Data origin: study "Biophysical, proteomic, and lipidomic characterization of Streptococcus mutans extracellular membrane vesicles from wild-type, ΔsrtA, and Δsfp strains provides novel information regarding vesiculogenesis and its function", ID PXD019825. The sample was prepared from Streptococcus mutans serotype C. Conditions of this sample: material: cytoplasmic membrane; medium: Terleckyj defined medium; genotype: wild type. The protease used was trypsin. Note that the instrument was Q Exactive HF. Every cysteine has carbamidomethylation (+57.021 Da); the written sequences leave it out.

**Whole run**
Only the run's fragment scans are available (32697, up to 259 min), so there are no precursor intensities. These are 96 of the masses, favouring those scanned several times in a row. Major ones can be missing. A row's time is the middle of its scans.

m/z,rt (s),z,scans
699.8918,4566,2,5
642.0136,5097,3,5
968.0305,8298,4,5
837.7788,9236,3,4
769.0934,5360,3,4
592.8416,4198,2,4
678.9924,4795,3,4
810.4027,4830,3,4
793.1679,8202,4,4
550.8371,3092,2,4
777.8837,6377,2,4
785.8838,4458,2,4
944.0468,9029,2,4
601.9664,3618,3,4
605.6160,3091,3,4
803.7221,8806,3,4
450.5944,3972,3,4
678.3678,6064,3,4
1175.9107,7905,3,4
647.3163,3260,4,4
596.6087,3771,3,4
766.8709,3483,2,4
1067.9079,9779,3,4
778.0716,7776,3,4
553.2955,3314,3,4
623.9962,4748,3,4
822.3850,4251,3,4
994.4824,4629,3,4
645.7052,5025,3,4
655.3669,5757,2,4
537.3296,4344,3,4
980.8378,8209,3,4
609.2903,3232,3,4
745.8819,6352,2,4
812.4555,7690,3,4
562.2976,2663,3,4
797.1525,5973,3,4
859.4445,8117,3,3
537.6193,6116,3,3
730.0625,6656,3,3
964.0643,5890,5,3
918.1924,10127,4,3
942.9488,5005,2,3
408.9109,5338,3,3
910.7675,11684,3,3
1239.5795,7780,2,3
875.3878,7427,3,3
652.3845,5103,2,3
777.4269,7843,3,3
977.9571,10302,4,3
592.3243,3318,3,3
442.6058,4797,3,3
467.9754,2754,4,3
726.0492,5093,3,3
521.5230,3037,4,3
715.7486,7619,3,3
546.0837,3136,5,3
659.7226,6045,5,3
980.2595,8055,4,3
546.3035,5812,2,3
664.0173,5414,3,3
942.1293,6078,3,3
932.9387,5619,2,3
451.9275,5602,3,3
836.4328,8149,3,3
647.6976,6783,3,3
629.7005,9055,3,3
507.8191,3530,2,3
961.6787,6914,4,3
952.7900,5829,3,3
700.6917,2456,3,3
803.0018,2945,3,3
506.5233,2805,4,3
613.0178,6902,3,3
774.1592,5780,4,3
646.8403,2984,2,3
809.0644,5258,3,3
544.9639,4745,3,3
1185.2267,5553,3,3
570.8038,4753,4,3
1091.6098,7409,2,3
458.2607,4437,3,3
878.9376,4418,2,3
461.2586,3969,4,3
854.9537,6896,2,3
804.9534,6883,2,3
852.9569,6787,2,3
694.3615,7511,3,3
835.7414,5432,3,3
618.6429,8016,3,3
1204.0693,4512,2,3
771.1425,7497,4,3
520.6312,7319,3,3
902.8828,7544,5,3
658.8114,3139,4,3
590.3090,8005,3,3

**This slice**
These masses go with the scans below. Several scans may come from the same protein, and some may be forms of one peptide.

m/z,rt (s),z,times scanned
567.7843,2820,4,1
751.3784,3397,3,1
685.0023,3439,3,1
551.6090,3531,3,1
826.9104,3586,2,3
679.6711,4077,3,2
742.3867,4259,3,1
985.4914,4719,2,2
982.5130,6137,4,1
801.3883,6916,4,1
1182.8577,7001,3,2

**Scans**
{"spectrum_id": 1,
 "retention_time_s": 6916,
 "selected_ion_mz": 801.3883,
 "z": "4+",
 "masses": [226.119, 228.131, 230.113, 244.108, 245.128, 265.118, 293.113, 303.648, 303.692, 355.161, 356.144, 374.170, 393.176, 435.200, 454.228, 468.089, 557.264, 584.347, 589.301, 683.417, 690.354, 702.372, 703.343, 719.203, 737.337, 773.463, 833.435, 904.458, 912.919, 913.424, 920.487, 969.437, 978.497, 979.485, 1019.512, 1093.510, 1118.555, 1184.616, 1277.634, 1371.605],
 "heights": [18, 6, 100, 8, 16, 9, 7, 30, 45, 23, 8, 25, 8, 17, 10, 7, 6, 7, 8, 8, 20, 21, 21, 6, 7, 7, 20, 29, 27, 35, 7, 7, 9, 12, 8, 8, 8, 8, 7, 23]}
Putative peptide: KALNWGYAPFEVPQEVYDDFKENVADR selected as M+2
Estimated confidence: 0.90
Competing matches: n/a
Source protein: Transketolase (tkt, Q8DW01)
Annotated peaks: 355.161: internal PQE; 374.170: internal PFE; 454.228: internal EVPQ; 557.264: y5-NH3; 703.343: y6; 833.435: b7; 904.458: b8; 912.919: y15^2; 913.424: y15^2 13C; 978.497: y8; 1093.510: y9; 1277.634: b11; 1371.605: y11

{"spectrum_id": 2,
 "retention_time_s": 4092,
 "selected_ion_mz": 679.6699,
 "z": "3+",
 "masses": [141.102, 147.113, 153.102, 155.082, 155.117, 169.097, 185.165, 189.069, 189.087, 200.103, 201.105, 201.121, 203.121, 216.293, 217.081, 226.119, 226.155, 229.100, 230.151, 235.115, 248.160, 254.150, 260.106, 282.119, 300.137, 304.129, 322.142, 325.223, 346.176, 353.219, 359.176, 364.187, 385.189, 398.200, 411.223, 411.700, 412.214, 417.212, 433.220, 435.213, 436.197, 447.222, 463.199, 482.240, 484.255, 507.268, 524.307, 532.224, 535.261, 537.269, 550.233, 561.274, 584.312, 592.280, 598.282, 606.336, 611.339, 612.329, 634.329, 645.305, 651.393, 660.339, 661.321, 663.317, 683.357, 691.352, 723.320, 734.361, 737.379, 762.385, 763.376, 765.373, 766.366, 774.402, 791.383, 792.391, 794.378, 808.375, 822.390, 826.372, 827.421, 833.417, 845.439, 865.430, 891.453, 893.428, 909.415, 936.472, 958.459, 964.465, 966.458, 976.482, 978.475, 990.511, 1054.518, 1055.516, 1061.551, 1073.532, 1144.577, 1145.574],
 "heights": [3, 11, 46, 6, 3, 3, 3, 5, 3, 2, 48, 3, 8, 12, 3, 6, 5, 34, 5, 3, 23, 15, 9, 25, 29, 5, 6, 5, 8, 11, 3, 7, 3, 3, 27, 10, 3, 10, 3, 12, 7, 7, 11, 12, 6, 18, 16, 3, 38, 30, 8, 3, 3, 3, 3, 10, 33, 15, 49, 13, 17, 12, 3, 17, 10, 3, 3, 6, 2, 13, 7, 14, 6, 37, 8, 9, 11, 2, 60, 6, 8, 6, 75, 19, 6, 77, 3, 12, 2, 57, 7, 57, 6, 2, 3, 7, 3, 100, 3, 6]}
Putative peptide: SGHPGVVMGAAPMAYSLYTK
Estimated confidence: 0.99
Competing matches: n/a
Source protein: Transketolase (tkt, Q8DW01)
Annotated peaks: 141.102: internal AP-CO; 147.113: y1; 155.082: internal PG; 169.097: internal AP; 189.069: internal MG; 200.103: internal GAA; 201.105: internal PM-CO; 201.121: internal SL; 229.100: internal PM; 230.151: y2-H2O; 248.160: y2; 254.150: internal PGV; 260.106: internal MGA; 282.119: b3; 300.137: internal APM; 304.129: internal AYS-H2O; 322.142: internal AYS; 346.176: internal YSL-H2O; 353.219: internal PGVV; 359.176: internal VMGA; 364.187: internal YSL; 411.223: y3; 411.700: b9^2; 436.197: b5; 447.222: b10^2; 463.199: internal PMAY; 484.255: internal PGVVM; 507.268: a6; 524.307: y4; 535.261: b6; 537.269: y9^2; 550.233: internal PMAYS; 606.336: a7; 611.339: y5; 634.329: b7; 663.317: internal PMAYSL; 737.379: a8; 765.373: b8; 774.402: y6; 822.390: b9; 827.421: y7-H2O; 845.439: y7; 865.430: a10; 893.428: b10; 936.472: a11; 958.459: y8-H2O; 964.465: b11; 976.482: y8; 1055.516: y9-H2O; 1073.532: y9; 1144.577: y10

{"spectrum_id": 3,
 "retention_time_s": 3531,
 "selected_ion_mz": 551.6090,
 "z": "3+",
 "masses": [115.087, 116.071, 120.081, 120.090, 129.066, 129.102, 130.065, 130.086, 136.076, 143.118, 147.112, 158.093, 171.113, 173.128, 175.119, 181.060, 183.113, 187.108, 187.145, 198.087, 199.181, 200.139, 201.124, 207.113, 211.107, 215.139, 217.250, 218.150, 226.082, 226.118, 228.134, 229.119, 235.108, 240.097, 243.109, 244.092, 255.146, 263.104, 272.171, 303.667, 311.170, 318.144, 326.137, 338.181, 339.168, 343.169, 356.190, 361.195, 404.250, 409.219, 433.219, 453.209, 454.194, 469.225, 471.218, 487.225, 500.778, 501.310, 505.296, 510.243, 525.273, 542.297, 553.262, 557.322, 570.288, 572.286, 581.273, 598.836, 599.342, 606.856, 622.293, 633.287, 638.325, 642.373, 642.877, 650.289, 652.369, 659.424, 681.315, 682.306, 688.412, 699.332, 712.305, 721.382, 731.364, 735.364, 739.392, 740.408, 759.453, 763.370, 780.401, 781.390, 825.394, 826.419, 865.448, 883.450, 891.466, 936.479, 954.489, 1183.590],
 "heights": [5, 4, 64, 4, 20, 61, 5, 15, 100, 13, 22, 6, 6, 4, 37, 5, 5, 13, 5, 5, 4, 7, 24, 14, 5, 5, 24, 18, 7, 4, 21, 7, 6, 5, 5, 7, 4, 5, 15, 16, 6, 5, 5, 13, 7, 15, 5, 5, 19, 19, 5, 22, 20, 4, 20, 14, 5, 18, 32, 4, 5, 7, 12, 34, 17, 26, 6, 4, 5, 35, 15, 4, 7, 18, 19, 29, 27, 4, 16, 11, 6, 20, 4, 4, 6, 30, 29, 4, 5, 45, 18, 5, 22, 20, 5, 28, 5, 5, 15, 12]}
Putative peptide: QNLDVEAGSSFTSVAK
Estimated confidence: 0.99
Competing matches: n/a
Source protein: Transketolase (tkt, Q8DW01)
Annotated peaks: 120.081: immonium F; 129.102: y1-H2O; 130.086: y1-NH3; 147.112: y1; 200.139: y2-H2O; 201.124: y2-NH3; 218.150: y2; 226.082: b2-NH3; 243.109: b2; 338.181: b3-H2O; 339.168: b3-NH3; 356.190: b3; 361.195: y7-H2O^2; 404.250: y4; 433.219: y9-H2O^2; 453.209: b4-H2O; 454.194: b4-NH3; 471.218: b4; 505.296: y5; 553.262: b5-NH3; 570.288: b5; 652.369: y6; 681.315: b6-H2O; 682.306: b6-NH3; 699.332: b6; 721.382: y7-H2O; 739.392: y7; 826.419: y8; 865.448: y9-H2O; 883.450: y9; 936.479: y10-H2O; 954.489: y10

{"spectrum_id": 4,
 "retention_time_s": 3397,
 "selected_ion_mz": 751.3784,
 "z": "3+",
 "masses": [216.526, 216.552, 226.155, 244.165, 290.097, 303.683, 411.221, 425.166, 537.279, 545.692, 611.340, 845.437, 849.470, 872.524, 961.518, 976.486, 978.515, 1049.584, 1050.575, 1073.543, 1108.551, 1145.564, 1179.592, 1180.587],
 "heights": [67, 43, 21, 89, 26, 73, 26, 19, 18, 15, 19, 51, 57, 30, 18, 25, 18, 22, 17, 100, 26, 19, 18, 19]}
Relative to scan 2, this peptide measures about 215.13 Da heavier. Recurring here: scan 2's y3, y5, y7, y8, y9 and y9^2. Shifted by that mass: that scan's b7 to 849.470 (b9 here), b10 to 1108.551 (b12 here), b11 to 1179.592 (b13 here).
Putative peptide: SKSGHPGVVMGAAPMAYSLYTK
Estimated confidence: 0.90
Competing matches: n/a
Source protein: Transketolase (tkt, Q8DW01)
Annotated peaks: 411.221: y3; 537.279: y9^2; 611.340: y5; 845.437: y7; 849.470: b9; 976.486: y8; 1073.543: y9; 1108.551: b12; 1179.592: b13; 1180.587: b13 13C

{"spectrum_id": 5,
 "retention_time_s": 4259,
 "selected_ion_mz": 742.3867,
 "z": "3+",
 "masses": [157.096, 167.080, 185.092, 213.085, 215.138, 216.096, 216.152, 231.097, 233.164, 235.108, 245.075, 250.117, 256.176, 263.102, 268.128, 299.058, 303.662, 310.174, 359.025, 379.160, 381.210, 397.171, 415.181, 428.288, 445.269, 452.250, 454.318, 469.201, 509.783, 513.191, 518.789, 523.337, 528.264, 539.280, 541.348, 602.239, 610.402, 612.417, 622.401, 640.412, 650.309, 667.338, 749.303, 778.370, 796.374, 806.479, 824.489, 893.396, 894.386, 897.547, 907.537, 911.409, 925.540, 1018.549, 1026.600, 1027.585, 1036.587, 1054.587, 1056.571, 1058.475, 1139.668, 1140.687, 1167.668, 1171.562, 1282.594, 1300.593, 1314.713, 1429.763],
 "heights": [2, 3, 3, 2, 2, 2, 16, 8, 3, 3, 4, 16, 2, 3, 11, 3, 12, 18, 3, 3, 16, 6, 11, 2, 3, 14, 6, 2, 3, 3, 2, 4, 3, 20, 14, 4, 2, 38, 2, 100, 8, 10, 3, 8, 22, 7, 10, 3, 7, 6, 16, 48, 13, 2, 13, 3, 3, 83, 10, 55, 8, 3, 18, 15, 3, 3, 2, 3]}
Putative peptide: VRVVSVPSTELFDEQSAAYK
Estimated confidence: 0.99
Competing matches: n/a
Source protein: Transketolase (tkt, Q8DW01)
Annotated peaks: 157.096: internal PS-CO; 167.080: internal PS-H2O; 185.092: internal PS; 213.085: internal TE-H2O; 216.096: internal QS; 231.097: internal TE; 235.108: internal AY; 245.075: internal DE; 256.176: b2; 263.102: internal FD; 310.174: y2; 381.210: y3; 415.181: internal PSTE; 452.250: y4; 454.318: b4; 518.789: b10-H2O^2; 523.337: b5-H2O; 528.264: internal PSTEL; 539.280: y5; 541.348: b5; 612.417: a6; 622.401: b6-H2O; 640.412: b6; 650.309: y6-NH3; 667.338: y6; 778.370: y7-H2O; 796.374: y7; 806.479: b8-H2O; 824.489: b8; 893.396: y8-H2O; 894.386: y8-NH3; 897.547: a9; 907.537: b9-H2O; 911.409: y8; 925.540: b9; 1036.587: b10-H2O; 1054.587: b10; 1058.475: y9; 1139.668: a11; 1167.668: b11; 1171.562: y10; 1282.594: y11-H2O; 1300.593: y11; 1429.763: b13

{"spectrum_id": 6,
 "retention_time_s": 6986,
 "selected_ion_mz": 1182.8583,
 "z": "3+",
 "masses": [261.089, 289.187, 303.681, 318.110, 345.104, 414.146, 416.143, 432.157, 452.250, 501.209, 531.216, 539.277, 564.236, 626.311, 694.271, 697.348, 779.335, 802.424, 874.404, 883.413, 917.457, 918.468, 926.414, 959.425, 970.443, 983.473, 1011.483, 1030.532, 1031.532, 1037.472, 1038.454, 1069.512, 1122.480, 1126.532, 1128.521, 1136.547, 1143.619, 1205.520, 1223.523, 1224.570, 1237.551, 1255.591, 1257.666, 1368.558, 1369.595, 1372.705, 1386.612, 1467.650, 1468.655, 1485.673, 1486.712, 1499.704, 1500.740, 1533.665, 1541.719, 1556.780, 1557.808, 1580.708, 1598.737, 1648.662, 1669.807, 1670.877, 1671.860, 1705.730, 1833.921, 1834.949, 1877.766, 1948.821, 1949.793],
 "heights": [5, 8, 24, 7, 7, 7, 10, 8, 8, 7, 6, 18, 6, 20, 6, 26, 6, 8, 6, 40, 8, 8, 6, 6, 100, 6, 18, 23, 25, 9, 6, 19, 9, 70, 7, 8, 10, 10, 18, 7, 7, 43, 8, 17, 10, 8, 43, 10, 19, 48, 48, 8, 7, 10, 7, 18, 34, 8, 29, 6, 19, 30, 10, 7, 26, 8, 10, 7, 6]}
Putative peptide: EGYPIFDHYTYVIAGDGDFMEGVSGEASSYAAK
Estimated confidence: 0.99
Competing matches: n/a
Source protein: Transketolase (tkt, Q8DW01)
Annotated peaks: 261.089: internal ME; 289.187: y3; 318.110: internal MEG; 345.104: internal GDGD; 452.250: y4; 539.277: y5; 626.311: y6; 697.348: y7; 883.413: y9; 959.425: b8; 970.443: y10; 1069.512: y11; 1122.480: b9; 1126.532: y12; 1205.520: b10-H2O; 1223.523: b10; 1237.551: y13-H2O; 1255.591: y13; 1369.595: y14-NH3; 1386.612: b11; 1467.650: b12-H2O; 1485.673: b12; 1533.665: y15; 1541.719: y29-H2O^2; 1598.737: b13; 1669.807: b14; 1705.730: y17; 1877.766: y19; 1948.821: y20
Looks chimeric with: GGMADVYLANDLILDNEEVAIK, charge 2, m/z 1182.10; its peaks: 802.424: y7; 917.457: y8; 1030.532: y9; 1143.619: y10

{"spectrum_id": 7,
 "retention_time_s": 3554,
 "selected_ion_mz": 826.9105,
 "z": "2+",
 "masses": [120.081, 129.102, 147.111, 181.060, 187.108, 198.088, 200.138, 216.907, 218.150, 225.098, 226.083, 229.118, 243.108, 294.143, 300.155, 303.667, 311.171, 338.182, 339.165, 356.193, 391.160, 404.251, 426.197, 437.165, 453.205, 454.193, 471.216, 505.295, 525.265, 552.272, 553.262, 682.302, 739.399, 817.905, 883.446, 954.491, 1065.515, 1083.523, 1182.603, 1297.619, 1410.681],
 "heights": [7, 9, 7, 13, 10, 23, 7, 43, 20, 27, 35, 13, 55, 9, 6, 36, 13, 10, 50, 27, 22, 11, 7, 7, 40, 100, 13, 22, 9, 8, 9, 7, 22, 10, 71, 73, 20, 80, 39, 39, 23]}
The same neutral mass as scan 3, at another charge and at about the same time. Recurring here: scan 3's b4, y1, y2, y4, y5, y7, y9 and y10.
Putative peptide: QNLDVEAGSSFTSVAK
Estimated confidence: 0.99
Competing matches: n/a
Source protein: Transketolase (tkt, Q8DW01)
Annotated peaks: 120.081: immonium F; 129.102: y1-H2O; 147.111: y1; 187.108: internal SV; 200.138: y2-H2O; 218.150: y2; 225.098: b2-H2O; 226.083: b2-NH3; 229.118: internal LD; 243.108: b2; 300.155: internal VEA; 338.182: b3-H2O; 339.165: b3-NH3; 356.193: b3; 404.251: y4; 453.205: b4-H2O; 454.193: b4-NH3; 471.216: b4; 505.295: y5; 552.272: b5-H2O; 553.262: b5-NH3; 682.302: b6-NH3; 739.399: y7; 817.905: prec-H2O^2; 883.446: y9; 954.491: y10; 1065.515: y11-H2O; 1083.523: y11; 1182.603: y12; 1297.619: y13

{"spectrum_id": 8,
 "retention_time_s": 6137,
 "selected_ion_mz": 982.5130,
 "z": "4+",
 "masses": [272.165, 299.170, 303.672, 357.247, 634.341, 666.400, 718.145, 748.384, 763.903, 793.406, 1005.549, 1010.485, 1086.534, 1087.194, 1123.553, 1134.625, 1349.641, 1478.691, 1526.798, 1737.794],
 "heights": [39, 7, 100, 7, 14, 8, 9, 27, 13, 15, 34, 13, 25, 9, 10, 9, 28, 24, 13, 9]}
Putative peptide: LSALQGVPVTYVFTHDSIAVGEDGPTHEPIEHLAGLR selected as M+1
Estimated confidence: 0.60
Competing matches: other (confidence 0.40)
Source protein: Transketolase (tkt, Q8DW01), if the peptide is right
Annotated peaks: 272.165: b3; 299.170: internal LQG; 666.400: y6; 763.903: y14^2; 1086.534: y30^3; 1134.625: y10; 1349.641: y25^2; 1526.798: y14

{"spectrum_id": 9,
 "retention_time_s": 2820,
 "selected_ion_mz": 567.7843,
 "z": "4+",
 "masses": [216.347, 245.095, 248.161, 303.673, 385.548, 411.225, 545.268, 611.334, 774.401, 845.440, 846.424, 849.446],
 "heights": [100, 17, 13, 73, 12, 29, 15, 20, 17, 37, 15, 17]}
Relative to scan 4, the neutral mass is about 15.99 Da heavier. Recurring here: scan 4's y3, y5 and y7. Moved by the same mass, divided by the ion's charge: scan 4's y9^2 to 545.268.
Putative peptide: SKSGHPGVVMGAAPM[+15.9949]AYSLYTK
Estimated confidence: 0.75
Competing matches: SKSGHPGVVM[+15.9949]GAAPMAYSLYTK (confidence 0.15)
Too few site-determining ions to place the modification firmly.
Source protein: Transketolase (tkt, Q8DW01)
Annotated peaks for the leading candidate: 245.095: internal PM[+15.9949]; 248.161: y2; 411.225: y3; 545.268: y9^2; 611.334: y5; 774.401: y6; 845.440: y7; 849.446: b9

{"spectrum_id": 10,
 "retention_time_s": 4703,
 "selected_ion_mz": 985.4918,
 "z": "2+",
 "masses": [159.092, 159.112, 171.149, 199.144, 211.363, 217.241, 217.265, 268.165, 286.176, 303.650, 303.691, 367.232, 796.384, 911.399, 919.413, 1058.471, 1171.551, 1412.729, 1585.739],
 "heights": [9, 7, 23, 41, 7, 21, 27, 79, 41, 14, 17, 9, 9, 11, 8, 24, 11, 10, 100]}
Against scan 5, the neutral mass is about 255.17 Da lighter. Shared peaks include that scan's y7, y8, y9 and y10. Moved by the same mass: that scan's b4 to 199.144 (b2 here), b5 to 286.176 (b3 here).
Putative peptide: VVSVPSTELFDEQSAAYK
Estimated confidence: 0.90
Competing matches: n/a
Source protein: Transketolase (tkt, Q8DW01)
Annotated peaks: 171.149: a2; 199.144: b2; 268.165: b3-H2O; 286.176: b3; 367.232: b4-H2O; 796.384: y7; 911.399: y8; 1058.471: y9; 1171.551: y10; 1585.739: y14

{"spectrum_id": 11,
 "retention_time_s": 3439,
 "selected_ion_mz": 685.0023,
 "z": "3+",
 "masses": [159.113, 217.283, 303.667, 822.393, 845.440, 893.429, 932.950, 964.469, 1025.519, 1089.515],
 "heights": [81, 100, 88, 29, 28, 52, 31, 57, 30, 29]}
Relative to scan 2, the neutral mass is about 16.00 Da heavier. Recurring here: that scan's b9, b10, b11 and y7.
Putative peptide: SGHPGVVMGAAPM[+15.9949]AYSLYTK
Estimated confidence: 0.60
Competing matches: other (confidence 0.40)
Source protein: Transketolase (tkt, Q8DW01), if the peptide is right
Annotated peaks: 822.393: b9; 845.440: y7; 893.429: b10; 964.469: b11

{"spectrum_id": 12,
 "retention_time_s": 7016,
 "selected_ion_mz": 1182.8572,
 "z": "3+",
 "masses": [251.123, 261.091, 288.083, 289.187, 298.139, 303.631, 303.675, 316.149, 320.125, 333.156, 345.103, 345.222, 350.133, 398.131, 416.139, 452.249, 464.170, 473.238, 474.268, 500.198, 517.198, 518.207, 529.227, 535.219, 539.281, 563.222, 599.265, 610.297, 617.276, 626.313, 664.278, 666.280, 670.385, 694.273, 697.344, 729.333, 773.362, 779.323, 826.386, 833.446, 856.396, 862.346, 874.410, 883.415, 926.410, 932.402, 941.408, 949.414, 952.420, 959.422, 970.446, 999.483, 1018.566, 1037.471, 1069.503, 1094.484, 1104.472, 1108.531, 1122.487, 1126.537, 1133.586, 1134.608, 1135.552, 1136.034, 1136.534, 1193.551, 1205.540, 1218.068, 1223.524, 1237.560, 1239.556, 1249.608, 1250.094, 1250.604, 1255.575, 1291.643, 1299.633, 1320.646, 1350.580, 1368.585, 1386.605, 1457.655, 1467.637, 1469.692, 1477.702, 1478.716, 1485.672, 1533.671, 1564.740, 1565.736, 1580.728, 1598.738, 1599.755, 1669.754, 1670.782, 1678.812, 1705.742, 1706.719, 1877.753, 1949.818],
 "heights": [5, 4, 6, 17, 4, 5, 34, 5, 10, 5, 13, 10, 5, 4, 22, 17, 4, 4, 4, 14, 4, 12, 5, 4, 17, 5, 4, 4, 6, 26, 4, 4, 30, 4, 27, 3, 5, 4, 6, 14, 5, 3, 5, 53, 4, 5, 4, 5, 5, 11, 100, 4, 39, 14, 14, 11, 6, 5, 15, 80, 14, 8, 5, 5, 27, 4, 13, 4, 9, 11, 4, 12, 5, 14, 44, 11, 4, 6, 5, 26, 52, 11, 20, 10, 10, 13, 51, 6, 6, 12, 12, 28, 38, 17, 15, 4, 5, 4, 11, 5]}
Same precursor as scan 6. The peaks in common include that scan's y9, y10, y11, y12, y13, y15, y17 and y19.
Putative peptide: EGYPIFDHYTYVIAGDGDFMEGVSGEASSYAAK
Estimated confidence: 0.98
Competing matches: n/a
Source protein: Transketolase (tkt, Q8DW01)
Annotated peaks: 261.091: internal ME; 288.083: internal DGD; 289.187: y3; 320.125: internal GDF; 345.103: internal GDGD; 350.133: b3; 452.249: y4; 473.238: internal PIFD; 539.281: y5; 563.222: internal FDHY; 610.297: internal PIFDH; 626.313: y6; 697.344: y7; 773.362: internal PIFDHY; 826.386: y8; 883.415: y9; 941.408: b8-H2O; 952.420: y10-H2O; 959.422: b8; 970.446: y10; 1069.503: y11; 1094.484: a9; 1104.472: b9-H2O; 1108.531: y12-H2O; 1122.487: b9; 1126.537: y12; 1205.540: b10-H2O; 1223.524: b10; 1237.560: y13-H2O; 1239.556: b22^2; 1255.575: y13; 1368.585: b11-H2O; 1386.605: b11; 1467.637: b12-H2O; 1485.672: b12; 1533.671: y15; 1580.728: b13-H2O; 1598.738: b13; 1599.755: b13 13C; 1705.742: y17; 1877.753: y19

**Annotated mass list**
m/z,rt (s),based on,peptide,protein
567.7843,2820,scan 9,SKSGHPGVVMGAAPM[+15.9949]AYSLYTK (site uncertain),tkt
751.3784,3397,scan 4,SKSGHPGVVMGAAPMAYSLYTK,tkt
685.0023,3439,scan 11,SGHPGVVMGAAPM[+15.9949]AYSLYTK (uncertain),"tkt, if the peptide is right"
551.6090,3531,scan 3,QNLDVEAGSSFTSVAK,tkt
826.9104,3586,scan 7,QNLDVEAGSSFTSVAK,tkt
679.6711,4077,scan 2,SGHPGVVMGAAPMAYSLYTK,tkt
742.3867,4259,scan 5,VRVVSVPSTELFDEQSAAYK,tkt
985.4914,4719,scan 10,VVSVPSTELFDEQSAAYK,tkt
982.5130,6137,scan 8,LSALQGVPVTYVFTHDSIAVGEDGPTHEPIEHLAGLR selected as M+1 (uncertain),"tkt, if the peptide is right"
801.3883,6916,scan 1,KALNWGYAPFEVPQEVYDDFKENVADR selected as M+2,tkt
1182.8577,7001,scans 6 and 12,EGYPIFDHYTYVIAGDGDFMEGVSGEASSYAAK,tkt

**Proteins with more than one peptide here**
- Scans 1, 2, 3, 4, 5, 6, 7, 9, 10 and 12: 7 peptides of Transketolase (tkt, Q8DW01). These scans cover residues 20-41, 139-171, 273-299, 518-533 and 573-592 of its 658 residues. Scans 8 and 11 may belong here too.